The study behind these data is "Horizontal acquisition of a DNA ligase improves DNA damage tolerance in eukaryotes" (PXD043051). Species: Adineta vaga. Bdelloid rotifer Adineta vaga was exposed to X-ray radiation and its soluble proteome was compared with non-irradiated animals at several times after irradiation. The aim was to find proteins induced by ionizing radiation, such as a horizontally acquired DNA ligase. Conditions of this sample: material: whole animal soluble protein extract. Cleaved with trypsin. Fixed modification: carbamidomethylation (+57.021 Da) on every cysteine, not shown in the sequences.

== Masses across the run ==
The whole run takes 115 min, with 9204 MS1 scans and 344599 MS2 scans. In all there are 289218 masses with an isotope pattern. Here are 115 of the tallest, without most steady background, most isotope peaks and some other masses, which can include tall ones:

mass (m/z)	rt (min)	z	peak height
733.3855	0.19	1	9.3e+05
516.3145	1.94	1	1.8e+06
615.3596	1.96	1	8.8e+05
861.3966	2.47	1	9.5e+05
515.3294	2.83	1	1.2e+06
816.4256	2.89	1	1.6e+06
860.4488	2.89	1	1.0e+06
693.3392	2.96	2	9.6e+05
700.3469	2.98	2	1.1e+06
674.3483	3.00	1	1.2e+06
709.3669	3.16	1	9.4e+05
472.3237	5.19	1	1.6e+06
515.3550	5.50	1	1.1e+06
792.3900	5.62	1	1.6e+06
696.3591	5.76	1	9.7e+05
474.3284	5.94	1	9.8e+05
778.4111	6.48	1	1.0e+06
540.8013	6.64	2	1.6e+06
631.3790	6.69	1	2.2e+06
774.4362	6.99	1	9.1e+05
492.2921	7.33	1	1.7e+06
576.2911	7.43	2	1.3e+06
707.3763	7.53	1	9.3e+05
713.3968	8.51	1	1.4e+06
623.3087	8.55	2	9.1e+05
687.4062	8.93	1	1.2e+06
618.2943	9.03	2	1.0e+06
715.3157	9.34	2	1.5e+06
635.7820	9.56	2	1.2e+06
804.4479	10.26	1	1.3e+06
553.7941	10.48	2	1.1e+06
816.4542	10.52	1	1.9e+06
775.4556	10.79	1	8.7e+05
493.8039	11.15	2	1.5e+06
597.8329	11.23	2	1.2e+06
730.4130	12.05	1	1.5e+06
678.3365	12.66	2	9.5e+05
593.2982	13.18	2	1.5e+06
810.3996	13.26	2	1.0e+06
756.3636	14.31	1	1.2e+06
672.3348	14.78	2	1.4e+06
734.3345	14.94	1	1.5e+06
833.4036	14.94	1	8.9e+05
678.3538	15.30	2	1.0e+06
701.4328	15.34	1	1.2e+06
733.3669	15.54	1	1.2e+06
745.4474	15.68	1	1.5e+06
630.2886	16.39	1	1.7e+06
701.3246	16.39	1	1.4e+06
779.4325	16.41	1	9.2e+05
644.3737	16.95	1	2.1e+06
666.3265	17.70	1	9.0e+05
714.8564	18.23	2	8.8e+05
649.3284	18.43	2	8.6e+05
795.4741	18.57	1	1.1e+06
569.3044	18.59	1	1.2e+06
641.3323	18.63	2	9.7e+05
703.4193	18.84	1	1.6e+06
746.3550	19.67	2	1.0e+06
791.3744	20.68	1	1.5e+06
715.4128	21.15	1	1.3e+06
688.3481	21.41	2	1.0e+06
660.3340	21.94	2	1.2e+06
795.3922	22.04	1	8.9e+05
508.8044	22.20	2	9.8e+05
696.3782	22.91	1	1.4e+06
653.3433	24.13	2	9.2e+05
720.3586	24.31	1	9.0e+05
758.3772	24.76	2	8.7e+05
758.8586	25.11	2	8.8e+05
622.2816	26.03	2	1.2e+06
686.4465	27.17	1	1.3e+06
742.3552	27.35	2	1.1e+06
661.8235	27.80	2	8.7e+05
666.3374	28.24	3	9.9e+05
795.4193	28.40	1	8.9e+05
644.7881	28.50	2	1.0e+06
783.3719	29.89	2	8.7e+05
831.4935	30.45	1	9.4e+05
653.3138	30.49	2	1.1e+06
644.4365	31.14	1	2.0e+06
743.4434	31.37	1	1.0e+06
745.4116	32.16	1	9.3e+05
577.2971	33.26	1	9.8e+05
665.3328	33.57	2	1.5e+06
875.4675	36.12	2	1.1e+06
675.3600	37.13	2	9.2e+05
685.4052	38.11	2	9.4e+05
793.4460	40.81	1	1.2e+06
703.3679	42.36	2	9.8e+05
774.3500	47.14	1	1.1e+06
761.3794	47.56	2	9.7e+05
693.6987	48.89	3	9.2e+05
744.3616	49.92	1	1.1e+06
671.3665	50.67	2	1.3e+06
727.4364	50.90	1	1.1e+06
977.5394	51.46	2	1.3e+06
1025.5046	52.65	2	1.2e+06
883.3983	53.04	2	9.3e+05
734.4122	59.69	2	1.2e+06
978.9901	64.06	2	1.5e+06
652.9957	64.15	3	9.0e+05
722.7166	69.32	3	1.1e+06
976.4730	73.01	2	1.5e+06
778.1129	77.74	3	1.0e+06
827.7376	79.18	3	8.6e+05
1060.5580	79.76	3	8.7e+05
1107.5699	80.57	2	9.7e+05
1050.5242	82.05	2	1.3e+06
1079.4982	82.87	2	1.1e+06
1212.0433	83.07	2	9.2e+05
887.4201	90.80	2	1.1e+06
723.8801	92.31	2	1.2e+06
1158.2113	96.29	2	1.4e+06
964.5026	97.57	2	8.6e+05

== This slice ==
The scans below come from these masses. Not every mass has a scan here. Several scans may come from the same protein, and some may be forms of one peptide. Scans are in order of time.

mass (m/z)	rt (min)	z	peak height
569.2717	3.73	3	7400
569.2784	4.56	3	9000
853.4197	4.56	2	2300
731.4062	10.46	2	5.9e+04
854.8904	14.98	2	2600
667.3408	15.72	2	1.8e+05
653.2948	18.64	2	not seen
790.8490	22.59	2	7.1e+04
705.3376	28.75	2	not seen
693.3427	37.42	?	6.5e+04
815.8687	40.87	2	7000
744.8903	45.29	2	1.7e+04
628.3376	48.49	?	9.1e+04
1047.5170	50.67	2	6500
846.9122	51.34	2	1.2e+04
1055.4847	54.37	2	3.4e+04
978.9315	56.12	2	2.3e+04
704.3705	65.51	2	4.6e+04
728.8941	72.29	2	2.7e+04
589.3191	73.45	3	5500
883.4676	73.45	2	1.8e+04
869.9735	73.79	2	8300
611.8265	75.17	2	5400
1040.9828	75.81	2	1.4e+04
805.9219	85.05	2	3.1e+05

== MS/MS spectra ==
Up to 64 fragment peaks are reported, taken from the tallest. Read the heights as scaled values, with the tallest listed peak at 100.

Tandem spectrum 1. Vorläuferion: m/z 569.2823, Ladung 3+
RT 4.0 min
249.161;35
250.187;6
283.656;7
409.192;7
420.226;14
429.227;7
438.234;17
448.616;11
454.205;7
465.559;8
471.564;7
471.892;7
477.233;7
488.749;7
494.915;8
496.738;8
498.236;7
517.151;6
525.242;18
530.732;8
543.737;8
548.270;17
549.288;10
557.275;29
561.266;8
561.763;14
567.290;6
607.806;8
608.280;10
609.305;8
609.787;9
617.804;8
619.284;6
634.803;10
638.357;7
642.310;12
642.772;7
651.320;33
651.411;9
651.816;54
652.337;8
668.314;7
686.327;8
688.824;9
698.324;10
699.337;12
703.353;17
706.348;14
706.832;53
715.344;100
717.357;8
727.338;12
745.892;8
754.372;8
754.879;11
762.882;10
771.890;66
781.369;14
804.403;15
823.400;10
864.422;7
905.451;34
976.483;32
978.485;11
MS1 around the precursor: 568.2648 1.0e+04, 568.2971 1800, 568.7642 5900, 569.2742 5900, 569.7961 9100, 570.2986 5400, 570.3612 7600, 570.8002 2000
Identified fragments:
* 438.23 = y3+ +QYK
* 703.35 = y5+ +HQ
* 804.40 = y6+ +T
* 905.45 = y7+ +T
* 976.48 = y8+ +A
* 488.75 = y8++
* 557.28 = y9++ +H
* 607.81 = y10++ +T
* 651.32 = y11++ +S
* 715.34 = y12++ +Q
* 477.23 = y12+++
* 771.89 = y13++ +L
* 634.80 = b11++
* 420.23 = y3-H2O+
* 686.33 = y5-NH3+
* 548.27 = y9-H2O++
* 642.31 = y11-H2O++
* 706.35 = y12-H2O++
* 706.83 = y12-NH3++
* 762.88 = y13-H2O++
* 561.76 = b10-H2O++
* 249.16 = a2+
* 454.21 = internal-QSTH
Proposed sequence: YLQSTHATTHQQYK
Match probability: 99%
Could also be: n/a
Source protein: a variant or close relative of Poly [ADP-ribose] polymerase (EDS130_LOCUS17483, A0A814KK60, Adineta ricciae)

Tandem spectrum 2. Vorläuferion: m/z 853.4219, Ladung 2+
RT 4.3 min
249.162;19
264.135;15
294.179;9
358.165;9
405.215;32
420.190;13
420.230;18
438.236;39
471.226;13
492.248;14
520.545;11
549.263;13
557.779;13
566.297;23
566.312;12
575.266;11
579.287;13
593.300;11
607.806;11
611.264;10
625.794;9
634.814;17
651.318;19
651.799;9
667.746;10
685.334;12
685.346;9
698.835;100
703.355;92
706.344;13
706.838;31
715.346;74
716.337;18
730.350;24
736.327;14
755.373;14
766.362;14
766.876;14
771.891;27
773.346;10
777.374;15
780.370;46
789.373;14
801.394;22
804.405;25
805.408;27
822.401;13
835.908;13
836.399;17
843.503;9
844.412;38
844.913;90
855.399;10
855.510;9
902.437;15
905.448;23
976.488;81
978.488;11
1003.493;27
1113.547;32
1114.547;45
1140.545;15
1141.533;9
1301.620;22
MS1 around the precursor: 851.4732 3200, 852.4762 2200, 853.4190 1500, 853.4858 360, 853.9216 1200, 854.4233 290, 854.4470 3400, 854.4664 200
Same neutral mass as scan 1, at another charge and at about the same time. The peaks in common include scan 1's y5+, y6+, y7+, y8+, y10++, y11++, y12++ and y13++.
Identified fragments:
* 438.24 = y3+ +QYK
* 566.30 = y4+ +Q
* 703.36 = y5+ +H
* 804.41 = y6+ +T
* 905.45 = y7+ +T
* 976.49 = y8+ +A
* 1113.55 = y9+ +H
* 607.81 = y10++ +T
* 1301.62 = y11+ +S
* 651.32 = y11++
* 715.35 = y12++ +Q
* 771.89 = y13++ +L
* 405.22 = b3+ +YLQ
* 492.25 = b4+ +S
* 593.30 = b5+ +T
* 730.35 = b6+ +H
* 801.39 = b7+ +A
* 902.44 = b8+ +T
* 1003.49 = b9+ +T
* 1140.55 = b10+ +H
* 634.81 = b11++ +Q
* 698.84 = b12++ +Q
* 780.37 = b13++ +Y
* 549.26 = y4-NH3+
* 706.34 = y12-H2O++
* 706.84 = y12-NH3++
* 625.79 = b11-H2O++
* 249.16 = a2+
* 844.41 = precursor-H2O++
* 844.91 = precursor-NH3++
* 420.19 = internal-QQY
Proposed sequence: YLQSTHATTHQQYK
Match probability: 99%
Could also be: n/a
Source protein: a variant or close relative of Poly [ADP-ribose] polymerase (EDS130_LOCUS17483, A0A814KK60, Adineta ricciae)

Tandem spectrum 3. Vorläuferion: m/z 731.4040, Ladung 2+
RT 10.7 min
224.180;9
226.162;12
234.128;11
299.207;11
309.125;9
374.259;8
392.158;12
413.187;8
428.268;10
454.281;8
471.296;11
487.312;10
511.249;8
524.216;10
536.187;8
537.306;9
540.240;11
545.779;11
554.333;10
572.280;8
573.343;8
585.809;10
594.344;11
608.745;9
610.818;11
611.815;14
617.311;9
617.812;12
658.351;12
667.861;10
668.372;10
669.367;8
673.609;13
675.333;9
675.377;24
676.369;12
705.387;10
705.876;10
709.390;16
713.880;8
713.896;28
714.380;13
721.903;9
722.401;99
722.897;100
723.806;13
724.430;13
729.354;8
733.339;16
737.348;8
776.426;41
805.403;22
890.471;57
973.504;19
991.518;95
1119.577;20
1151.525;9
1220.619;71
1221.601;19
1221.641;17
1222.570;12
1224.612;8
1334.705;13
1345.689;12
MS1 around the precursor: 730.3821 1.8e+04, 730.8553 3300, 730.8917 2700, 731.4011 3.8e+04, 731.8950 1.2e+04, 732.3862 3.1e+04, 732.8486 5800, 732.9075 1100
Identified fragments:
* 675.38 = y6+
* 776.43 = y7+ +T
* 890.47 = y8+ +N
* 991.52 = y9+ +T
* 1119.58 = y10+ +Q
* 1220.62 = y11+ +T
* 610.82 = y11++
* 471.30 = b4+
* 658.35 = y6-NH3+
* 973.50 = y9-H2O+
* 554.33 = b5-H2O+
* 668.37 = b6-H2O+
* 669.37 = b6-NH3+
* 585.81 = b11-H2O++
* 722.40 = precursor-H2O++
* 722.90 = precursor-NH3++
Proposed sequence: KLTQTNTSTNVVR
Match probability: 99%
Could also be: n/a
Source protein: Poly [ADP-ribose] polymerase (EDS130_LOCUS17483, A0A814KK60, Adineta ricciae)

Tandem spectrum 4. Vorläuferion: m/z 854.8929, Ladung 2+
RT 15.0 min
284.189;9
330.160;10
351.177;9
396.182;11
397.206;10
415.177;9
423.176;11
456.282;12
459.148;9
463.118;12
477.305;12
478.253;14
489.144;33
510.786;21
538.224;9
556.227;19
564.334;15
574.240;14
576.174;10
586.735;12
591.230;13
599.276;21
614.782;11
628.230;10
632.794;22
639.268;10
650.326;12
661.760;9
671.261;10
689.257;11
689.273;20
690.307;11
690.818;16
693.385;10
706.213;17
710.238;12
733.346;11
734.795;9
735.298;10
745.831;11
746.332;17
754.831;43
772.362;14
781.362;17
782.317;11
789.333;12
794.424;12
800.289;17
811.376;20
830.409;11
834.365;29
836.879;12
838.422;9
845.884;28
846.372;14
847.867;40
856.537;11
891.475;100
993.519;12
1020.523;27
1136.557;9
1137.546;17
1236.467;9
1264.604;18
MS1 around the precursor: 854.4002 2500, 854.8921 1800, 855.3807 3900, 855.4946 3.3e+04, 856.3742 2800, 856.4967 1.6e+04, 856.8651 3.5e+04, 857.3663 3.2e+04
Identified fragments:
* 477.31 = y4+
* 564.33 = y5+ +S
* 693.39 = y6+ +E
* 794.42 = y7+ +T
* 891.48 = y8+ +P
* 1020.52 = y9+ +E
* 1264.60 = y11+ +ED
* 632.79 = y11++
* 690.31 = y12++ +N[+0.9840]
* 754.83 = y13++ +E
* 811.38 = y14++ +L
* 330.16 = b3+ +SLE
* 574.24 = b5+ +N[+0.9840]E
* 689.26 = b6+ +D
* 745.83 = y13-H2O++
* 746.33 = y13-NH3++
* 556.23 = b5-H2O+
* 671.26 = b6-H2O+
* 800.29 = b7-H2O+
* 845.88 = precursor-H2O++
* 846.37 = precursor-NH3++
* 489.14 = internal-EN[+0.9840]ED
Proposed sequence: SLEN[+0.9840]EDEPTESTTKK
Match probability: 99%
Could also be: n/a
Source protein: a variant or close relative of Poly [ADP-ribose] polymerase (EDS130_LOCUS17483, A0A814KK60, Adineta ricciae)

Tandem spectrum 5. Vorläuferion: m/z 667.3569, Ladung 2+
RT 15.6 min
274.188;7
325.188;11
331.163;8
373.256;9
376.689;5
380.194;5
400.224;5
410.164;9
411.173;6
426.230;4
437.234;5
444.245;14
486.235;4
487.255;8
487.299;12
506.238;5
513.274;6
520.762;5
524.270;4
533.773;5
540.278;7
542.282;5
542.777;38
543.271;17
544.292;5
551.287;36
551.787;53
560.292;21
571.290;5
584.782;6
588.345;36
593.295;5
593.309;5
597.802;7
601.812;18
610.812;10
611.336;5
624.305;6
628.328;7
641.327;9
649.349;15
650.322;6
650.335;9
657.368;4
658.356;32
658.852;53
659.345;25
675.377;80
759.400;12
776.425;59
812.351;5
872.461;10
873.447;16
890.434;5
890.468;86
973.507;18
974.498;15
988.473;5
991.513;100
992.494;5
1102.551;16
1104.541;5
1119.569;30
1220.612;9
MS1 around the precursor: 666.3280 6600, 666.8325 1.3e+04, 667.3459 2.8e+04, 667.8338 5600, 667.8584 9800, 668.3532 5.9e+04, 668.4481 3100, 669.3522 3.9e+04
Against scan 3, the neutral mass is about 128.09 Da lighter. Recurring here: that scan's y6+, y7+, y8+, y9+, y10+, y11+ and y11++.
Identified fragments:
* 274.19 = y2+ +VR
* 373.26 = y3+ +V
* 487.30 = y4+ +N
* 588.35 = y5+ +T
* 675.38 = y6+ +S
* 776.43 = y7+ +T
* 890.47 = y8+ +N
* 991.51 = y9+ +T
* 1119.57 = y10+ +Q
* 560.29 = y10++
* 1220.61 = y11+ +T
* 610.81 = y11++
* 444.25 = b4+
* 659.35 = b6+ +NT
* 657.37 = y6-H2O+
* 759.40 = y7-NH3+
* 872.46 = y8-H2O+
* 873.45 = y8-NH3+
* 973.51 = y9-H2O+
* 974.50 = y9-NH3+
* 487.26 = y9-H2O++
* 1102.55 = y10-NH3+
* 551.29 = y10-H2O++
* 601.81 = y11-H2O++
* 325.19 = b3-H2O+
* 426.23 = b4-H2O+
* 540.28 = b5-H2O+
* 641.33 = b6-H2O+
* 658.36 = precursor-H2O++
* 658.85 = precursor-NH3++
* 331.16 = internal-TQT
Proposed sequence: LTQTNTSTNVVR
Match probability: 99%
Could also be: n/a
Source protein: Poly [ADP-ribose] polymerase (EDS130_LOCUS17483, A0A814KK60, Adineta ricciae)

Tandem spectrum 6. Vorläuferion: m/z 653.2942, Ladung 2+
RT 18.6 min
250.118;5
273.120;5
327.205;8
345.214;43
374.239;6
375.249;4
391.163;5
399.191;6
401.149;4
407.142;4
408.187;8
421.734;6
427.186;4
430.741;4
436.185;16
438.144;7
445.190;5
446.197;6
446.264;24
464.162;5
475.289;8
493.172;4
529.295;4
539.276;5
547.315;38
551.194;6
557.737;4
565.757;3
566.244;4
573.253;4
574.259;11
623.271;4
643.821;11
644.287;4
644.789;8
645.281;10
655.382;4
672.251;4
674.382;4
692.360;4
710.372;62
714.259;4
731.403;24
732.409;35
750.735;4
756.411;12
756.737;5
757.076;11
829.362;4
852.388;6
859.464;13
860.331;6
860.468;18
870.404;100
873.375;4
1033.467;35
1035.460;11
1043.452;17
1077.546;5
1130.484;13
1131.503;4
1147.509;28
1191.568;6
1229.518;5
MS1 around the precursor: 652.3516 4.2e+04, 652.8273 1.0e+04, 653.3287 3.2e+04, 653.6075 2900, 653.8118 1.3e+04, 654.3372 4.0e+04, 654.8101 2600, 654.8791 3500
Identified fragments:
* 345.21 = y3+ +PTK
* 446.26 = y4+ +T
* 547.32 = y5+ +T
* 710.37 = y6+ +Y
* 870.40 = y7+ +C
* 1033.47 = y8+ +Y
* 1147.51 = y9+ +N
* 574.26 = y9++
* 273.12 = b3+ +SAN
* 436.19 = b4+ +Y
* 860.33 = b7+ +CYT
* 327.21 = y3-H2O+
* 529.30 = y5-H2O+
* 692.36 = y6-H2O+
* 852.39 = y7-H2O+
* 1130.48 = y9-NH3+
* 408.19 = a4+
* 644.29 = precursor-H2O++
* 438.14 = internal-NYC
Proposed sequence: SANYCYTTPTK
Match probability: 99%
Could also be: n/a
Source protein: a variant or close relative of Poly [ADP-ribose] polymerase (EDS130_LOCUS17483, A0A814KK60, Adineta ricciae)

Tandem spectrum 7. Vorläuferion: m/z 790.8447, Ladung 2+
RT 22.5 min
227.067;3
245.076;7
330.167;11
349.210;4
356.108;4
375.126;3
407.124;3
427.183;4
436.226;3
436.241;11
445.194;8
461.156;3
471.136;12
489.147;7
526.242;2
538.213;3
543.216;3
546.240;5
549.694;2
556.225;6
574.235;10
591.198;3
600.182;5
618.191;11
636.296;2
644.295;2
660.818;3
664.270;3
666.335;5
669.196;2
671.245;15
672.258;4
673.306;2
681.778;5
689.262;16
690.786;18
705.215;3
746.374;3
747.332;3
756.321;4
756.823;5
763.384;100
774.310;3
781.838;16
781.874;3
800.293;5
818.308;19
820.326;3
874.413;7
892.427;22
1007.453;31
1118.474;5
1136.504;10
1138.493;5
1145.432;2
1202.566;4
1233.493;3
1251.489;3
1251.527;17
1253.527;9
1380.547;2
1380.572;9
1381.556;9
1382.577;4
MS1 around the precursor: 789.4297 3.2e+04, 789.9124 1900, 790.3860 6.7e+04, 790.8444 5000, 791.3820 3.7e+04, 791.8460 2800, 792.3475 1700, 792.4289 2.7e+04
Against scan 4, this peptide measures about 128.10 Da lighter. Shared peaks include scan 4's b3+, b5+ and b6+. Shifted by that mass: scan 4's y4+ to 349.21 (y3+ here), y5+ to 436.24 (y4+ here), y7+ to 666.34 (y6+ here), y8+ to 763.38 (y7+ here), y9+ to 892.43 (y8+ here).
Identified fragments:
* 349.21 = y3+ +TTK
* 436.24 = y4+ +S
* 666.34 = y6+ +TE
* 763.38 = y7+ +P
* 892.43 = y8+ +E
* 1007.45 = y9+ +D
* 1136.50 = y10+ +E
* 1251.53 = y11+ +N[+0.9840]
* 1380.57 = y12+ +E
* 690.79 = y12++
* 747.33 = y13++ +L
* 330.17 = b3+ +SLE
* 445.19 = b4+ +N[+0.9840]
* 574.24 = b5+ +E
* 689.26 = b6+ +D
* 818.31 = b7+ +E
* 874.41 = y8-H2O+
* 1118.47 = y10-H2O+
* 681.78 = y12-H2O++
* 427.18 = b4-H2O+
* 556.23 = b5-H2O+
* 671.25 = b6-H2O+
* 800.29 = b7-H2O+
* 546.24 = a5+
* 781.84 = precursor-H2O++
* 227.07 = internal-EN[+0.9840]-H2O
* 245.08 = internal-EN[+0.9840]
* 489.15 = internal-EN[+0.9840]ED
Proposed sequence: SLEN[+0.9840]EDEPTESTTK
Match probability: 99%
Could also be: n/a
Source protein: a variant or close relative of Poly [ADP-ribose] polymerase (EDS130_LOCUS17483, A0A814KK60, Adineta ricciae)

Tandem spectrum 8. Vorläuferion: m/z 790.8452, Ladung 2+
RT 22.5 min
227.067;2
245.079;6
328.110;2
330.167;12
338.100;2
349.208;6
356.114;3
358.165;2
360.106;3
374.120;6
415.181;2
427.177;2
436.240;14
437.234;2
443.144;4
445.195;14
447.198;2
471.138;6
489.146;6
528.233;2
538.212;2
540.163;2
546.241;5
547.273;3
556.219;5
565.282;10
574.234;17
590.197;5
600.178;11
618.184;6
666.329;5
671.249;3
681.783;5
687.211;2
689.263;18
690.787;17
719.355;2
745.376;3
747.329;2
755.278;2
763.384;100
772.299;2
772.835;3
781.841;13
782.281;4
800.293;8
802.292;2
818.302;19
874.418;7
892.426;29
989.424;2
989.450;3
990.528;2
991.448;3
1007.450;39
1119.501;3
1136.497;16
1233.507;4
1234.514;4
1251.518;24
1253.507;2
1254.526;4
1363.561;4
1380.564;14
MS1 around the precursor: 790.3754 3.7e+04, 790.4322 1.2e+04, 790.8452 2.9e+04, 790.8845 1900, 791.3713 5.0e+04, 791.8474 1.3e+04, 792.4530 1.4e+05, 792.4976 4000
The same precursor as scan 7 and at about the same time. The peaks in common include scan 7's y7+, y8+, y9+, y10+, y11+, y12+, y12++ and y13++.
Identified fragments:
* 349.21 = y3+ +TTK
* 436.24 = y4+ +S
* 565.28 = y5+ +E
* 666.33 = y6+ +T
* 763.38 = y7+ +P
* 892.43 = y8+ +E
* 1007.45 = y9+ +D
* 1136.50 = y10+ +E
* 1251.52 = y11+ +N[+0.9840]
* 1380.56 = y12+ +E
* 690.79 = y12++
* 747.33 = y13++ +L
* 330.17 = b3+ +SLE
* 445.20 = b4+ +N[+0.9840]
* 574.23 = b5+ +E
* 689.26 = b6+ +D
* 818.30 = b7+ +E
* 547.27 = y5-H2O+
* 745.38 = y7-H2O+
* 874.42 = y8-H2O+
* 989.45 = y9-H2O+
* 1233.51 = y11-H2O+
* 681.78 = y12-H2O++
* 556.22 = b5-H2O+
* 671.25 = b6-H2O+
* 800.29 = b7-H2O+
* 546.24 = a5+
* 781.84 = precursor-H2O++
* 227.07 = internal-EN[+0.9840]-H2O
* 245.08 = internal-EN[+0.9840]
* 360.11 = internal-N[+0.9840]ED
* 374.12 = internal-EN[+0.9840]E
* 415.18 = internal-PTES
* 489.15 = internal-EN[+0.9840]ED
* 1234.51 = y11-H2O+ isotope
Proposed sequence: SLEN[+0.9840]EDEPTESTTK
Match probability: 99%
Could also be: n/a
Source protein: a variant or close relative of Poly [ADP-ribose] polymerase (EDS130_LOCUS17483, A0A814KK60, Adineta ricciae)

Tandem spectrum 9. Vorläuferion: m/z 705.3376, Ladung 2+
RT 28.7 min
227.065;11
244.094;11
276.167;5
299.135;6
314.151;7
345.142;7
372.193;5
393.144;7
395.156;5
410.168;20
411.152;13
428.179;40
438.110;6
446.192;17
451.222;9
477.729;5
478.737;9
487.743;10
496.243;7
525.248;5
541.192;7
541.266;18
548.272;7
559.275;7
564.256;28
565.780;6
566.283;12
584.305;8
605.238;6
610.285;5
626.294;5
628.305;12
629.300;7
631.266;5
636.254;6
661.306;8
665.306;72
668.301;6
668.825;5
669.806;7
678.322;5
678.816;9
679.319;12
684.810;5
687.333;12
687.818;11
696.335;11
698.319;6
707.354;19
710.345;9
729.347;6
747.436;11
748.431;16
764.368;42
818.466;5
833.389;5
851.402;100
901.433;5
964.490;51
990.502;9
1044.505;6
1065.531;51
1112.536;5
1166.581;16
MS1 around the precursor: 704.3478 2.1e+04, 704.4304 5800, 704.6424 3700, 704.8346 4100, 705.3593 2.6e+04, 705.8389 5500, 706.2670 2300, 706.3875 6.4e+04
Identified fragments:
* 276.17 = y2+ +TR
* 564.26 = y4+ +CQ
* 665.31 = y5+ +T
* 764.37 = y6+ +V
* 851.40 = y7+ +S
* 964.49 = y8+ +L
* 1065.53 = y9+ +T
* 1166.58 = y10+ +T
* 244.09 = b2+ +DQ
* 345.14 = b3+ +T
* 446.19 = b4+ +T
* 559.28 = b5+ +L
* 833.39 = y7-H2O+
* 227.07 = b2-NH3+
* 428.18 = b4-H2O+
* 541.27 = b5-H2O+
* 628.31 = b6-H2O+
* 696.34 = precursor-H2O++
Proposed sequence: DQTTLSVTCQTR
Match probability: 99%
Could also be: n/a
Source protein: Poly [ADP-ribose] polymerase (EDS130_LOCUS17483, A0A814KK60, Adineta ricciae)

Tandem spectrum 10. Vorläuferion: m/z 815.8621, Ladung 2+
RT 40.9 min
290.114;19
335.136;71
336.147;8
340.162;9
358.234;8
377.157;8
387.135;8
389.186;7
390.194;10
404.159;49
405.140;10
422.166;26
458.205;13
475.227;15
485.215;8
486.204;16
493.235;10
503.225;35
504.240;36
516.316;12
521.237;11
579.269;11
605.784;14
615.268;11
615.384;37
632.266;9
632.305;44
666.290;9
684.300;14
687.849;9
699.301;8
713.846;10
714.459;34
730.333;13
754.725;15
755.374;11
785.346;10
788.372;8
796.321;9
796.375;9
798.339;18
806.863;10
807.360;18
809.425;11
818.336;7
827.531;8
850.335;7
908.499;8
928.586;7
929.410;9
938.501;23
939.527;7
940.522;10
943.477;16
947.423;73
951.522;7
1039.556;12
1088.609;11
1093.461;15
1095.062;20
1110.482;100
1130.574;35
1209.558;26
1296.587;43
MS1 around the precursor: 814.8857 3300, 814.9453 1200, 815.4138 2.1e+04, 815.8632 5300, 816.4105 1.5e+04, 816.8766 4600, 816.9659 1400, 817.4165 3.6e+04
Identified fragments:
* 390.19 = y3+ +ENK
* 504.24 = y4+ +N
* 632.31 = y5+ +Q
* 947.42 = y7+ +EW
* 1110.48 = y8+ +Y
* 1209.56 = y9+ +V
* 1296.59 = y10+ +S
* 730.33 = y11++ +Y
* 335.14 = b3+ +NGY
* 422.17 = b4+ +S
* 521.24 = b5+ +V
* 684.30 = b6+ +Y
* 615.27 = y5-NH3+
* 929.41 = y7-H2O+
* 1093.46 = y8-NH3+
* 404.16 = b4-H2O+
* 405.14 = b4-NH3+
* 503.23 = b5-H2O+
* 666.29 = b6-H2O+
* 796.32 = b7-NH3+
* 806.86 = precursor-H2O++
* 807.36 = precursor-NH3++
Proposed sequence: NGYSVYEWQNENK
Match probability: 99%
Could also be: n/a
Source protein: Poly [ADP-ribose] polymerase (EDS130_LOCUS17483, A0A814KK60, Adineta ricciae)

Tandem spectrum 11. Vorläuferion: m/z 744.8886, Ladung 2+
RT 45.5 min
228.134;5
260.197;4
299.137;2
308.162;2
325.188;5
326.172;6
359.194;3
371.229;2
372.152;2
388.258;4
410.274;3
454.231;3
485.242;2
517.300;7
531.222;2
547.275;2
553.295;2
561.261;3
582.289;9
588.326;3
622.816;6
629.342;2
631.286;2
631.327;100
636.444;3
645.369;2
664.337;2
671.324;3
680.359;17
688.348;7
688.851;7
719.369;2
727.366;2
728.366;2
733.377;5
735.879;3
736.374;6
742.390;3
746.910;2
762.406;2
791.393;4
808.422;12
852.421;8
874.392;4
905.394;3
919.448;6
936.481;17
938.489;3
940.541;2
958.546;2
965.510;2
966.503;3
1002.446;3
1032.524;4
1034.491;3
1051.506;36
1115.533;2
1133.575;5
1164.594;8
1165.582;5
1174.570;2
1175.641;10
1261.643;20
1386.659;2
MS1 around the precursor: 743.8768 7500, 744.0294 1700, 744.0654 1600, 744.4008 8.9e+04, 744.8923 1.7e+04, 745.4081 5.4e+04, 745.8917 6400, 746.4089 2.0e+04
Identified fragments: none made
Proposed sequence: unassigned

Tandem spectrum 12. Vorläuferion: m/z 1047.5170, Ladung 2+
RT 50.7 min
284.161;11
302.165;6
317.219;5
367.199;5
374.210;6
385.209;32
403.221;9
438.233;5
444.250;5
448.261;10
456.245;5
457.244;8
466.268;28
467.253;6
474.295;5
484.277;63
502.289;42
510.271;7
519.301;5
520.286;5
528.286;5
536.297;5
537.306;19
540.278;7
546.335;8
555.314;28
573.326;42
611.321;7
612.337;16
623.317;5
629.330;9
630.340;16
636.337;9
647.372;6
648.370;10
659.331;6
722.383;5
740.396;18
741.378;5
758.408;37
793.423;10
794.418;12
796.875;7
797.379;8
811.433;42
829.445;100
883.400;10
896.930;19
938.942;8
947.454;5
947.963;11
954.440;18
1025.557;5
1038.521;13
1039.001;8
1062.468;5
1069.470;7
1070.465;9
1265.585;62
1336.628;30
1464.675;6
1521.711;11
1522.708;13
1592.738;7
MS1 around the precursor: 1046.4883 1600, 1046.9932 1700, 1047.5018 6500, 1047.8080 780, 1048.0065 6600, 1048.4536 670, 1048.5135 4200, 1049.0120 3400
Identified fragments:
* 317.22 = y3+ +LGK
* 954.44 = y9+
* 1069.47 = y10+ +D
* 1265.59 = y12+ +PV
* 1336.63 = y13+ +A
* 1464.68 = y14+ +Q
* 1521.71 = y15+ +G
* 1592.74 = y16+ +A
* 796.88 = y16++
* 896.93 = y18++ +TV
* 947.45 = y19++ +T
* 302.17 = b3+ +TVT
* 403.22 = b4+ +T
* 502.29 = b5+ +V
* 573.33 = b6+ +A
* 630.34 = b7+ +G
* 758.41 = b8+ +Q
* 829.45 = b9+ +A
* 1025.56 = b11+ +PV
* 938.94 = y19-NH3++
* 284.16 = b3-H2O+
* 385.21 = b4-H2O+
* 484.28 = b5-H2O+
* 555.31 = b6-H2O+
* 612.34 = b7-H2O+
* 740.40 = b8-H2O+
* 741.38 = b8-NH3+
* 811.43 = b9-H2O+
* 474.30 = a5+
* 1038.52 = precursor-H2O++
* 1039.00 = precursor-NH3++
* 797.38 = y16++ isotope
* 947.96 = y19++ isotope
* 1070.47 = y10+ isotope
* 1522.71 = y15+ isotope
Proposed sequence: TVTTVAGQAPVDGACTTM[+15.9949]LGK
Match probability: 99%
Could also be: n/a
Source protein: Poly [ADP-ribose] polymerase (EDS130_LOCUS17483, A0A814KK60, Adineta ricciae)

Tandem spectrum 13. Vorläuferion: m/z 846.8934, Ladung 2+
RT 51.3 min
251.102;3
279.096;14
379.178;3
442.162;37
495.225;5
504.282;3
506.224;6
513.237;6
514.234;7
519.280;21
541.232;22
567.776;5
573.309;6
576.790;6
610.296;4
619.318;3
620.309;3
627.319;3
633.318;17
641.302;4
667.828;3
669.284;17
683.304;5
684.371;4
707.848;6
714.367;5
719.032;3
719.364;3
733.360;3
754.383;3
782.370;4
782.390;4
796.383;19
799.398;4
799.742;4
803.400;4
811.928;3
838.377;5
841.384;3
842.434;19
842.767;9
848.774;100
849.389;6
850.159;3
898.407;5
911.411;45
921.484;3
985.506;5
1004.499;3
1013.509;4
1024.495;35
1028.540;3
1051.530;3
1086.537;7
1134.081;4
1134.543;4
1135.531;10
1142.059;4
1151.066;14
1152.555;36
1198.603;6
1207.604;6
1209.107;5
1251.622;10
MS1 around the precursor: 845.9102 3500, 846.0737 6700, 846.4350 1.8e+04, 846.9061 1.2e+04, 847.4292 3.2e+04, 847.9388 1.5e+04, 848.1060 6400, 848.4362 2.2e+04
Identified fragments:
* 519.28 = y5+
* 633.32 = y6+ +N
* 796.38 = y7+ +Y
* 911.41 = y8+ +D
* 1024.50 = y9+ +L
* 1152.56 = y10+ +Q
* 576.79 = y10++
* 1251.62 = y11+ +V
* 707.85 = y12++ +Y
* 279.10 = b2+ +YD
* 442.16 = b3+ +Y
* 541.23 = b4+ +V
* 669.28 = b5+ +Q
* 782.37 = b6+ +L
* 1134.54 = y10-H2O+
* 1135.53 = y10-NH3+
* 567.78 = y10-H2O++
* 251.10 = a2+
* 513.24 = a4+
* 838.38 = precursor-NH3++
* 504.28 = internal-YVQL
* 506.22 = internal-DYVQ
Proposed sequence: YDYVQLDYNPSTSK
Match probability: 99%
Could also be: n/a
Source protein: Poly [ADP-ribose] polymerase (EDS130_LOCUS17483, A0A814KK60, Adineta ricciae)

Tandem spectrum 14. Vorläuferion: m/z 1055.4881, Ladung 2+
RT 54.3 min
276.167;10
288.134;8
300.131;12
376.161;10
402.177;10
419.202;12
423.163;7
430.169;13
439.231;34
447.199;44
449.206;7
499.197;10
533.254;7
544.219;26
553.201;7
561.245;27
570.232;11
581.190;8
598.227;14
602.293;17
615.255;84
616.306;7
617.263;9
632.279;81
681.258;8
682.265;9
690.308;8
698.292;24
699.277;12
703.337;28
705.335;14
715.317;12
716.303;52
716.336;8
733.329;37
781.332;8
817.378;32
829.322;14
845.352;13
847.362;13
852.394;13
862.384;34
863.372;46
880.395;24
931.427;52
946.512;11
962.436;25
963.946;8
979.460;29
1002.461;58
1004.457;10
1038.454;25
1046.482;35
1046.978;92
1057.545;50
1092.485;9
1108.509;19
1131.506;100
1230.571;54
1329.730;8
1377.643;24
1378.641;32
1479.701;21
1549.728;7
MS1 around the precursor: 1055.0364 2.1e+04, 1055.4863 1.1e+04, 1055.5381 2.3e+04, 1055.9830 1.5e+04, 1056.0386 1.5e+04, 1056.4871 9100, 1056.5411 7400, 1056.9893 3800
Identified fragments:
* 276.17 = y2+ +TR
* 439.23 = y3+ +Y
* 602.29 = y4+ +Y
* 703.34 = y5+ +T
* 817.38 = y6+ +N
* 931.43 = y7+ +N
* 1002.46 = y8+ +A
* 1131.51 = y9+ +E
* 1230.57 = y10+ +V
* 1377.64 = y11+ +F
* 1549.73 = y13+ +AT
* 300.13 = b3+ +ANN
* 447.20 = b4+ +F
* 561.25 = b5+ +N
* 632.28 = b6+ +A
* 733.33 = b7+ +T
* 880.40 = b8+ +F
* 979.46 = b9+ +V
* 1108.51 = b10+ +E
* 430.17 = b4-NH3+
* 544.22 = b5-NH3+
* 615.26 = b6-NH3+
* 715.32 = b7-H2O+
* 716.30 = b7-NH3+
* 862.38 = b8-H2O+
* 863.37 = b8-NH3+
* 962.44 = b9-NH3+
* 419.20 = a4+
* 705.34 = a7+
* 852.39 = a8+
* 1046.48 = precursor-H2O++
* 1046.98 = precursor-NH3++
* 376.16 = internal-NNF
* 1378.64 = y11+ isotope
Proposed sequence: ANNFNATFVEANNTYYTR
Match probability: 99%
Could also be: n/a
Source protein: a variant or close relative of Poly [ADP-ribose] polymerase (EDS130_LOCUS17483, A0A814KK60, Adineta ricciae)

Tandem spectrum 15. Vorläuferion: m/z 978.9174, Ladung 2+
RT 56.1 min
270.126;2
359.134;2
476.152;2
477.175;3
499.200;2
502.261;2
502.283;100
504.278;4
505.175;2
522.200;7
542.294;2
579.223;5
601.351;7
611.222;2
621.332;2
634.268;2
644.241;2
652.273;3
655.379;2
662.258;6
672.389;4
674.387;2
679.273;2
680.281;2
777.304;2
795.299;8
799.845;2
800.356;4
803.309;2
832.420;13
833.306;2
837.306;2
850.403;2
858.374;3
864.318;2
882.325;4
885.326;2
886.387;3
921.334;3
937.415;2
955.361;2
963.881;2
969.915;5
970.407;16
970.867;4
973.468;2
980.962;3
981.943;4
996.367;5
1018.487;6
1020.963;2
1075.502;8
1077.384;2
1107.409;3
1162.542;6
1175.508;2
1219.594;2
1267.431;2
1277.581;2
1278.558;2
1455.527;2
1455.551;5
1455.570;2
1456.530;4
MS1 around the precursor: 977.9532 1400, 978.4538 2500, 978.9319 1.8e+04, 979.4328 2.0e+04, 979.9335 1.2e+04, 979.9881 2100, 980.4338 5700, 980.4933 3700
Identified fragments:
* 502.28 = y4+
* 601.35 = y5+ +V
* 672.39 = y6+ +A
* 832.42 = y7+ +C
* 1018.49 = y9+ +GE
* 1075.50 = y10+ +G
* 1162.54 = y11+ +S
* 1277.58 = y12+ +D
* 799.85 = y15++ +YGT
* 359.13 = b3+ +WGD
* 522.20 = b4+ +Y
* 579.22 = b5+ +G
* 680.28 = b6+ +T
* 795.30 = b7+ +D
* 882.33 = b8+ +S
* 996.37 = b10+ +GG
* 1455.55 = b14+
* 662.26 = b6-H2O+
* 864.32 = b8-H2O+
* 921.33 = b9-H2O+
* 1107.41 = b11-H2O+
* 1267.43 = b12-H2O+
* 652.27 = a6+
* 969.92 = precursor-H2O++
* 970.41 = precursor-NH3++
Proposed sequence: WGDYGTDSGGECAVPMVR
Match probability: 99%
Could also be: n/a
Source protein: Purple acid phosphatase (BJG266_LOCUS7923, A0A815LUU2, Adineta steineri)

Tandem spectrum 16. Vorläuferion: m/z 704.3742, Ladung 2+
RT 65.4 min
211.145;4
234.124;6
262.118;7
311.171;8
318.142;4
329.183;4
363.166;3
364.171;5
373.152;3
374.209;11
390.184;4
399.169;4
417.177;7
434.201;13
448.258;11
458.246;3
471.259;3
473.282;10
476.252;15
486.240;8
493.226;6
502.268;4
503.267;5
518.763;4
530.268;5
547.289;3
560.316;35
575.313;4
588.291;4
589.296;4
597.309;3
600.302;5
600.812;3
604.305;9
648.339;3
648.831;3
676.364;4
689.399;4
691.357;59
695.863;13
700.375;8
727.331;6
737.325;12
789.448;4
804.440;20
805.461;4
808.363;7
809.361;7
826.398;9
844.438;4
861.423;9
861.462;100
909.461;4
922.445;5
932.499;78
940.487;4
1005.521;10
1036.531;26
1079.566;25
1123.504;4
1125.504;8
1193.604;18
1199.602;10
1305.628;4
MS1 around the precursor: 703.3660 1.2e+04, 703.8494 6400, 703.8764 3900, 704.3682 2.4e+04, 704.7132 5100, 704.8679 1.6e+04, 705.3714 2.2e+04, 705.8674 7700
Identified fragments:
* 473.28 = y4+
* 560.32 = y5+ +S
* 691.36 = y6+ +M
* 804.44 = y7+ +I
* 861.46 = y8+ +G
* 932.50 = y9+ +A
* 1079.57 = y10+ +F
* 1193.60 = y11+ +N
* 597.31 = y11++
* 329.18 = b3+ +LTN
* 476.25 = b4+ +F
* 547.29 = b5+ +A
* 604.31 = b6+ +G
* 844.44 = y8-NH3+
* 311.17 = b3-H2O+
* 448.26 = a4+
* 695.86 = precursor-NH3++
* 234.12 = internal-NF-CO
* 262.12 = internal-NF
* 363.17 = internal-TNF
* 434.20 = internal-TNFA
Proposed sequence: LTNFAGIMSQGLR
Match probability: 99%
Could also be: n/a
Source protein: a variant or close relative of Poly [ADP-ribose] polymerase (EDS130_LOCUS17483, A0A814KK60, Adineta ricciae)

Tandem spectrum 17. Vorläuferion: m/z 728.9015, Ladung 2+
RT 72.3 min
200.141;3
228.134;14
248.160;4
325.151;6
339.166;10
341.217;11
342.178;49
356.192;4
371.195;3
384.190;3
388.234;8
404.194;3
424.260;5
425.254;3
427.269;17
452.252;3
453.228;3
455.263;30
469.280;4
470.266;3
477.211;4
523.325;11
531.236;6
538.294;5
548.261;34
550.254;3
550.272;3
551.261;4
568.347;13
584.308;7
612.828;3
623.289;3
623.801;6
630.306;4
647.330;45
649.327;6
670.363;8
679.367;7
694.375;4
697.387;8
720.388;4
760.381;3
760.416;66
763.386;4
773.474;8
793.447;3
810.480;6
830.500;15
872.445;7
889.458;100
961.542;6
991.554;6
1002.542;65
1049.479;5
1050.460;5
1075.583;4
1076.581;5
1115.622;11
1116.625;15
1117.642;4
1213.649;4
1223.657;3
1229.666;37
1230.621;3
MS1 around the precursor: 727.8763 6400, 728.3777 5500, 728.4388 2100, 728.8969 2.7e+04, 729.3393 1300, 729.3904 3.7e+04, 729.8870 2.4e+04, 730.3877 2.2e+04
Identified fragments:
* 388.23 = y3+ +NVR
* 548.26 = y4+ +C
* 647.33 = y5+ +V
* 760.42 = y6+ +L
* 889.46 = y7+ +E
* 1002.54 = y8+ +I
* 1115.62 = y9+ +L
* 1229.67 = y10+ +N
* 679.37 = y11++ +Q
* 228.13 = b2+ +VQ
* 342.18 = b3+ +N
* 455.26 = b4+ +L
* 568.35 = b5+ +I
* 697.39 = b6+ +E
* 810.48 = b7+ +L
* 531.24 = y4-NH3+
* 630.31 = y5-NH3+
* 670.36 = y11-H2O++
* 325.15 = b3-NH3+
* 793.45 = b7-NH3+
* 200.14 = a2+
* 427.27 = a4+
* 720.39 = precursor-NH3++
* 341.22 = internal-NLI
* 356.19 = internal-QNL
* 469.28 = internal-QNLI
* 1116.63 = y9+ isotope
Proposed sequence: VQNLIELVCNVR
Match probability: 99%
Could also be: n/a
Source protein: a variant or close relative of Poly [ADP-ribose] polymerase (EDS130_LOCUS17483, A0A814KK60, Adineta ricciae)

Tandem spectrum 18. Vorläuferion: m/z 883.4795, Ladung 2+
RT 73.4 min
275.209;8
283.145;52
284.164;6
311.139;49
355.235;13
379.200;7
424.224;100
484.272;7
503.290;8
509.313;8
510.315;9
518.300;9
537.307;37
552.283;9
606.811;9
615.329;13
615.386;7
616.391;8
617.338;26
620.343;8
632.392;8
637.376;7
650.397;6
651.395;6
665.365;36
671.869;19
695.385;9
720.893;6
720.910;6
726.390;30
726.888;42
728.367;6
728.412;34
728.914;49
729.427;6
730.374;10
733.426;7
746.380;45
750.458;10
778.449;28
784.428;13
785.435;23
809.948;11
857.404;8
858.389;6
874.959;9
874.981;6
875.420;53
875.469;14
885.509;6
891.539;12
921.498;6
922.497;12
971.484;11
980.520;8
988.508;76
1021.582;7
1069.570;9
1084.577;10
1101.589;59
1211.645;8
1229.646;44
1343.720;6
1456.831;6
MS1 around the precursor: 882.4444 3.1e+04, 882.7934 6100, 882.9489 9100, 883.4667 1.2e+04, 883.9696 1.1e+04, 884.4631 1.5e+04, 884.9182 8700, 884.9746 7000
Identified fragments:
* 275.21 = y2+ +KK
* 503.29 = y4+ +NN
* 617.34 = y5+ +N
* 746.38 = y6+ +E
* 875.42 = y7+ +E
* 988.51 = y8+ +L
* 1101.59 = y9+ +L
* 1229.65 = y10+ +Q
* 615.33 = y10++
* 671.87 = y11++ +I
* 728.41 = y12++ +L
* 809.95 = y13++ +Y
* 311.14 = b2+ +FY
* 424.22 = b3+ +L
* 537.31 = b4+ +I
* 665.37 = b5+ +Q
* 778.45 = b6+ +L
* 891.54 = b7+ +L
* 728.37 = y6-H2O+
* 857.40 = y7-H2O+
* 858.39 = y7-NH3+
* 971.48 = y8-NH3+
* 1211.65 = y10-H2O+
* 606.81 = y10-NH3++
* 283.15 = a2+
* 509.31 = a4+
* 637.38 = a5+
* 750.46 = a6+
* 874.96 = precursor-NH3++
* 355.24 = internal-LIQ
* 518.30 = internal-YLIQ
* 728.91 = y12++ isotope
Proposed sequence: FYLIQLLEENNNKK
Match probability: 99%
Could also be: n/a
Source protein: Poly [ADP-ribose] polymerase (EDS130_LOCUS17483, A0A814KK60, Adineta ricciae)

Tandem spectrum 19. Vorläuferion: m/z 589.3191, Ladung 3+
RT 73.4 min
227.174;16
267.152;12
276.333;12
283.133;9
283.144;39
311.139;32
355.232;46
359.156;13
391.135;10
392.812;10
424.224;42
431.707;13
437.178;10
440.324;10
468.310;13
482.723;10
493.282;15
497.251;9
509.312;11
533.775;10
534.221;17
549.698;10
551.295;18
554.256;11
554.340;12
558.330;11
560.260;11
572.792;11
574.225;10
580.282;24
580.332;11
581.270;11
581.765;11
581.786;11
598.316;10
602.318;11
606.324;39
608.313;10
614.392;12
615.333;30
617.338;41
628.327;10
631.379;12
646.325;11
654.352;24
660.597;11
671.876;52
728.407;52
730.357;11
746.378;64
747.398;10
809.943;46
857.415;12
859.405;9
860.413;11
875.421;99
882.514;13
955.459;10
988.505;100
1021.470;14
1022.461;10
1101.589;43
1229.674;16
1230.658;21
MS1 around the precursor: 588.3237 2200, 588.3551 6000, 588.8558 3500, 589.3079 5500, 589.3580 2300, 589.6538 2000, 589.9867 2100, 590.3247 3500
The same neutral mass as scan 18, in a different charge state and at about the same time. The peaks in common include scan 18's y6+, y7+, y8+, y9+, y10++, y11++, y12++ and y13++.
Identified fragments:
* 617.34 = y5+
* 746.38 = y6+ +E
* 875.42 = y7+ +E
* 988.51 = y8+ +L
* 1101.59 = y9+ +L
* 551.30 = y9++
* 615.33 = y10++ +Q
* 671.88 = y11++ +I
* 728.41 = y12++ +L
* 809.94 = y13++ +Y
* 311.14 = b2+ +FY
* 424.22 = b3+ +L
* 857.42 = y7-H2O+
* 606.32 = y10-H2O++
* 283.14 = a2+
* 227.17 = internal-LI
* 355.23 = internal-LIQ
Proposed sequence: FYLIQLLEENNNKK
Match probability: 99%
Could also be: n/a
Source protein: Poly [ADP-ribose] polymerase (EDS130_LOCUS17483, A0A814KK60, Adineta ricciae)

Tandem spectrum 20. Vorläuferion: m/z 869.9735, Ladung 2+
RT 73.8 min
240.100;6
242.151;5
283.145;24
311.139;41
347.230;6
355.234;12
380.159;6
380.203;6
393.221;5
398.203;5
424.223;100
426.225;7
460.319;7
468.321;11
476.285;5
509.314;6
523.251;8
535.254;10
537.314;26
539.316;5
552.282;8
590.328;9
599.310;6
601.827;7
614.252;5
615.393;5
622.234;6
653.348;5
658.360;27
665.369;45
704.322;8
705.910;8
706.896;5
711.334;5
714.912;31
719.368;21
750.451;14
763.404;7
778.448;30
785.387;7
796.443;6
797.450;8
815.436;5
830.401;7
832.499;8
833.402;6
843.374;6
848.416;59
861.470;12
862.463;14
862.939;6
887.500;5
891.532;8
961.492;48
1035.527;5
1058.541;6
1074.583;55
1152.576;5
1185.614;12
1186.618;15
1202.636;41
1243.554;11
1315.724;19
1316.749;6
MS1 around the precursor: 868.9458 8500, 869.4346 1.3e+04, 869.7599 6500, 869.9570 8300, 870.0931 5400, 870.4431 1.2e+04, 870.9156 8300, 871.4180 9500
Identified fragments:
* 476.29 = y4+
* 590.33 = y5+ +N
* 719.37 = y6+ +E
* 848.42 = y7+ +E
* 961.49 = y8+ +L
* 1074.58 = y9+ +L
* 1202.64 = y10+ +Q
* 601.83 = y10++
* 1315.72 = y11+ +I
* 658.36 = y11++
* 714.91 = y12++ +L
* 796.44 = y13++ +Y
* 311.14 = b2+ +FY
* 424.22 = b3+ +L
* 537.31 = b4+ +I
* 665.37 = b5+ +Q
* 778.45 = b6+ +L
* 891.53 = b7+ +L
* 830.40 = y7-H2O+
* 1185.61 = y10-NH3+
* 705.91 = y12-H2O++
* 283.15 = a2+
* 509.31 = a4+
* 750.45 = a6+
* 861.47 = precursor-NH3++
* 242.15 = internal-IQ
* 355.23 = internal-LIQ
* 468.32 = internal-LIQL
* 1186.62 = y10-NH3+ isotope
Proposed sequence: FYLIQLLEENNSKK
Match probability: 99%
Could also be: n/a
Source protein: a variant or close relative of Poly [ADP-ribose] polymerase (EDS130_LOCUS17483, A0A814KK60, Adineta ricciae)
Another precursor seems to contribute: IVDAVDDDLYVDFGGK/2 at m/z 870.92, with y5+ 523.25, y7+ 785.39, b8+ 843.37, y11+ 1243.55

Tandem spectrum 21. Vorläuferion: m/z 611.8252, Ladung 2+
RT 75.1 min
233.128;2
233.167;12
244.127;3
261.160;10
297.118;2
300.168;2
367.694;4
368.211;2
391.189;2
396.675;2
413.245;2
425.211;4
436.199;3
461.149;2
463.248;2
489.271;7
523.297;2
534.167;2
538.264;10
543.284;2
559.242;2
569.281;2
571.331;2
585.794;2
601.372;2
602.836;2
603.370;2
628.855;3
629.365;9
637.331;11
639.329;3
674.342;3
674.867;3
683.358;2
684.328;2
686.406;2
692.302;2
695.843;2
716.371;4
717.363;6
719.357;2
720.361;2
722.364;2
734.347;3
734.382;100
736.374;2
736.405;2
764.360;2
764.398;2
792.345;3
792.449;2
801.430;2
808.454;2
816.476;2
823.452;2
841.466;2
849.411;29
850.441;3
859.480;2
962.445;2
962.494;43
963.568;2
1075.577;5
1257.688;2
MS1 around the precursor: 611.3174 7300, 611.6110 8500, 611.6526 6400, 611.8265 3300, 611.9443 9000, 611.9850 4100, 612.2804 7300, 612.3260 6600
Identified fragments:
* 391.19 = y3+ +SER
* 538.26 = y4+ +F
* 637.33 = y5+ +V
* 734.38 = y6+ +P
* 367.69 = y6++
* 849.41 = y7+ +D
* 425.21 = y7++
* 962.49 = y8+ +I
* 1075.58 = y9+ +L
* 261.16 = b2+ +FL
* 489.27 = b4+ +ID
* 716.37 = y6-H2O+
* 717.36 = y6-NH3+
* 233.17 = a2+
Proposed sequence: FLIDPVFSER
Match probability: 99%
Could also be: n/a
Source protein: Purple acid phosphatase (BJG266_LOCUS7923, A0A815LUU2, Adineta steineri)

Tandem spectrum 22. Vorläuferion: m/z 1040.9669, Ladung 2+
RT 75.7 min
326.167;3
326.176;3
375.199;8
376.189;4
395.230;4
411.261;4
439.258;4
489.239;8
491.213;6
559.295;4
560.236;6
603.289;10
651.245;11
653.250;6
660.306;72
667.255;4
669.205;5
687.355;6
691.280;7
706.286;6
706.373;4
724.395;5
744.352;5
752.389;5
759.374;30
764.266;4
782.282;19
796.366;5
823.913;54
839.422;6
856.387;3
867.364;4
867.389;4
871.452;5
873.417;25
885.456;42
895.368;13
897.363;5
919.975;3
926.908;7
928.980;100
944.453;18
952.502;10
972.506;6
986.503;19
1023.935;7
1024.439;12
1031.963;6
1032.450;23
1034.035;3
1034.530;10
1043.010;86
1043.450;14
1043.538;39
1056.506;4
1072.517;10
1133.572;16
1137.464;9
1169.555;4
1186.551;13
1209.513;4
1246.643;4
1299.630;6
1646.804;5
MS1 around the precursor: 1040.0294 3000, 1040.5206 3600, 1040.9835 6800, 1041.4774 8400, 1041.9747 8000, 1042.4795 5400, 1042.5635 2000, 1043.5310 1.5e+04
Identified fragments:
* 375.20 = y3+ +NNK
* 489.24 = y4+ +N
* 603.29 = y5+ +N
* 660.31 = y6+ +G
* 759.37 = y7+ +V
* 873.42 = y8+ +N
* 944.45 = y9+ +A
* 1072.52 = y10+ +Q
* 1186.55 = y11+ +N
* 1299.63 = y12+ +L
* 926.91 = y16++
* 376.19 = b3+ +DIF
* 491.21 = b4+ +D
* 651.25 = b5+ +C
* 782.28 = b6+ +M
* 895.37 = b7+ +L
* 1137.46 = b9+ +NQ
* 856.39 = y8-NH3+
* 764.27 = b6-H2O+
* 1031.96 = precursor-H2O++
* 1032.45 = precursor-NH3++
Proposed sequence: DIFDCMLNQANVGNNNNK
Match probability: 99%
Could also be: n/a
Source protein: Poly [ADP-ribose] polymerase (EDS130_LOCUS17483, A0A814KK60, Adineta ricciae)

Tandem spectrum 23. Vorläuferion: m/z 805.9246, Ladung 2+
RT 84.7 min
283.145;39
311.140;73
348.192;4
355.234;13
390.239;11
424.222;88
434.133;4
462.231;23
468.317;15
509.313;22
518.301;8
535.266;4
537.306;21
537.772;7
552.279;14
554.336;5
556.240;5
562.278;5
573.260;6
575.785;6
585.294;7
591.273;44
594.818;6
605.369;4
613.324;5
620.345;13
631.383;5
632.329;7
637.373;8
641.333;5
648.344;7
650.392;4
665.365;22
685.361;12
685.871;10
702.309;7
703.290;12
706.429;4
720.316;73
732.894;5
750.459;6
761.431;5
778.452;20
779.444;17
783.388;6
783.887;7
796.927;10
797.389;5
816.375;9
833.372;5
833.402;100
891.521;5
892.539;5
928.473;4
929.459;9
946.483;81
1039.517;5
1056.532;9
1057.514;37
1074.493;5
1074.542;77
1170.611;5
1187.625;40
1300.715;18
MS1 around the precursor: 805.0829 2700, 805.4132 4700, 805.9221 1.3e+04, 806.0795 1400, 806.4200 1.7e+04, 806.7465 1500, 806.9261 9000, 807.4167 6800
Against scan 20, the neutral mass is about 128.10 Da lighter. The peaks in common include that scan's b2+, b3+, b4+, b5+ and b6+. Moved by the same mass: scan 20's y4+ to 348.19 (y3+ here), y5+ to 462.23 (y4+ here), y6+ to 591.27 (y5+ here), y7+ to 720.32 (y6+ here), y8+ to 833.40 (y7+ here).
Identified fragments:
* 348.19 = y3+ +NSK
* 462.23 = y4+ +N
* 591.27 = y5+ +E
* 720.32 = y6+ +E
* 833.40 = y7+ +L
* 946.48 = y8+ +L
* 1074.54 = y9+ +Q
* 537.77 = y9++
* 1187.63 = y10+ +I
* 1300.72 = y11+ +L
* 311.14 = b2+ +FY
* 424.22 = b3+ +L
* 537.31 = b4+ +I
* 665.37 = b5+ +Q
* 778.45 = b6+ +L
* 573.26 = y5-H2O+
* 702.31 = y6-H2O+
* 703.29 = y6-NH3+
* 816.38 = y7-NH3+
* 928.47 = y8-H2O+
* 929.46 = y8-NH3+
* 1056.53 = y9-H2O+
* 1057.51 = y9-NH3+
* 1170.61 = y10-NH3+
* 648.34 = b5-NH3+
* 761.43 = b6-NH3+
* 283.15 = a2+
* 509.31 = a4+
* 637.37 = a5+
* 750.46 = a6+
* 796.93 = precursor-H2O++
* 355.23 = internal-LIQ
* 390.24 = internal-YLI
* 468.32 = internal-LIQL
* 518.30 = internal-YLIQ
Proposed sequence: FYLIQLLEENNSK
Match probability: 99%
Could also be: n/a
Source protein: a variant or close relative of Poly [ADP-ribose] polymerase (EDS130_LOCUS17483, A0A814KK60, Adineta ricciae)

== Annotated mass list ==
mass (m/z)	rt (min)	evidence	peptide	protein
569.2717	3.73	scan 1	YLQSTHATTHQQYK	a variant or close relative of Poly [ADP-ribose] polymerase (A0A814KK60)
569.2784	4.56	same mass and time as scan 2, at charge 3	YLQSTHATTHQQYK	a variant or close relative of Poly [ADP-ribose] polymerase (A0A814KK60)
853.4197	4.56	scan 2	YLQSTHATTHQQYK	a variant or close relative of Poly [ADP-ribose] polymerase (A0A814KK60)
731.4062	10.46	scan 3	KLTQTNTSTNVVR	Poly [ADP-ribose] polymerase (A0A814KK60)
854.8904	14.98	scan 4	SLEN[+0.9840]EDEPTESTTKK	a variant or close relative of Poly [ADP-ribose] polymerase (A0A814KK60)
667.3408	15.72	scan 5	LTQTNTSTNVVR	Poly [ADP-ribose] polymerase (A0A814KK60)
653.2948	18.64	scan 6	SANYCYTTPTK	a variant or close relative of Poly [ADP-ribose] polymerase (A0A814KK60)
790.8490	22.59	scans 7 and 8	SLEN[+0.9840]EDEPTESTTK	a variant or close relative of Poly [ADP-ribose] polymerase (A0A814KK60)
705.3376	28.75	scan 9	DQTTLSVTCQTR	Poly [ADP-ribose] polymerase (A0A814KK60)
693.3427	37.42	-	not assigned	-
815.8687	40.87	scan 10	NGYSVYEWQNENK	Poly [ADP-ribose] polymerase (A0A814KK60)
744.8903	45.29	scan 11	not assigned	-
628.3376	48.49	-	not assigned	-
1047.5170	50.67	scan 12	TVTTVAGQAPVDGACTTM[+15.9949]LGK	Poly [ADP-ribose] polymerase (A0A814KK60)
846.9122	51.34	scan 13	YDYVQLDYNPSTSK	Poly [ADP-ribose] polymerase (A0A814KK60)
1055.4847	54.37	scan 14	ANNFNATFVEANNTYYTR	a variant or close relative of Poly [ADP-ribose] polymerase (A0A814KK60)
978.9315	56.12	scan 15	WGDYGTDSGGECAVPMVR	Purple acid phosphatase (A0A815LUU2)
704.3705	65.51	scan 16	LTNFAGIMSQGLR	a variant or close relative of Poly [ADP-ribose] polymerase (A0A814KK60)
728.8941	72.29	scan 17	VQNLIELVCNVR	a variant or close relative of Poly [ADP-ribose] polymerase (A0A814KK60)
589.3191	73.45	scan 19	FYLIQLLEENNNKK	Poly [ADP-ribose] polymerase (A0A814KK60)
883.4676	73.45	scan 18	FYLIQLLEENNNKK	Poly [ADP-ribose] polymerase (A0A814KK60)
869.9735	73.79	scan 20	FYLIQLLEENNSKK	a variant or close relative of Poly [ADP-ribose] polymerase (A0A814KK60)
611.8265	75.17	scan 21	FLIDPVFSER	Purple acid phosphatase (A0A815LUU2)
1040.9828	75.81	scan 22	DIFDCMLNQANVGNNNNK	Poly [ADP-ribose] polymerase (A0A814KK60)
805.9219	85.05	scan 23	FYLIQLLEENNSK	a variant or close relative of Poly [ADP-ribose] polymerase (A0A814KK60)

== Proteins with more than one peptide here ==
- Scans 1, 2, 3, 4, 5, 6, 7, 8, 9, 10, 12, 13, 14, 16, 17, 18, 19, 20, 22 and 23: 17 peptides of Poly [ADP-ribose] polymerase (EDS130_LOCUS17483, A0A814KK60, Adineta ricciae) or of its close relatives.
- Scans 15 and 21: 2 peptides of Purple acid phosphatase (BJG266_LOCUS7923, A0A815LUU2, Adineta steineri). These scans cover residues 374-391 and 613-622 of its 860 residues.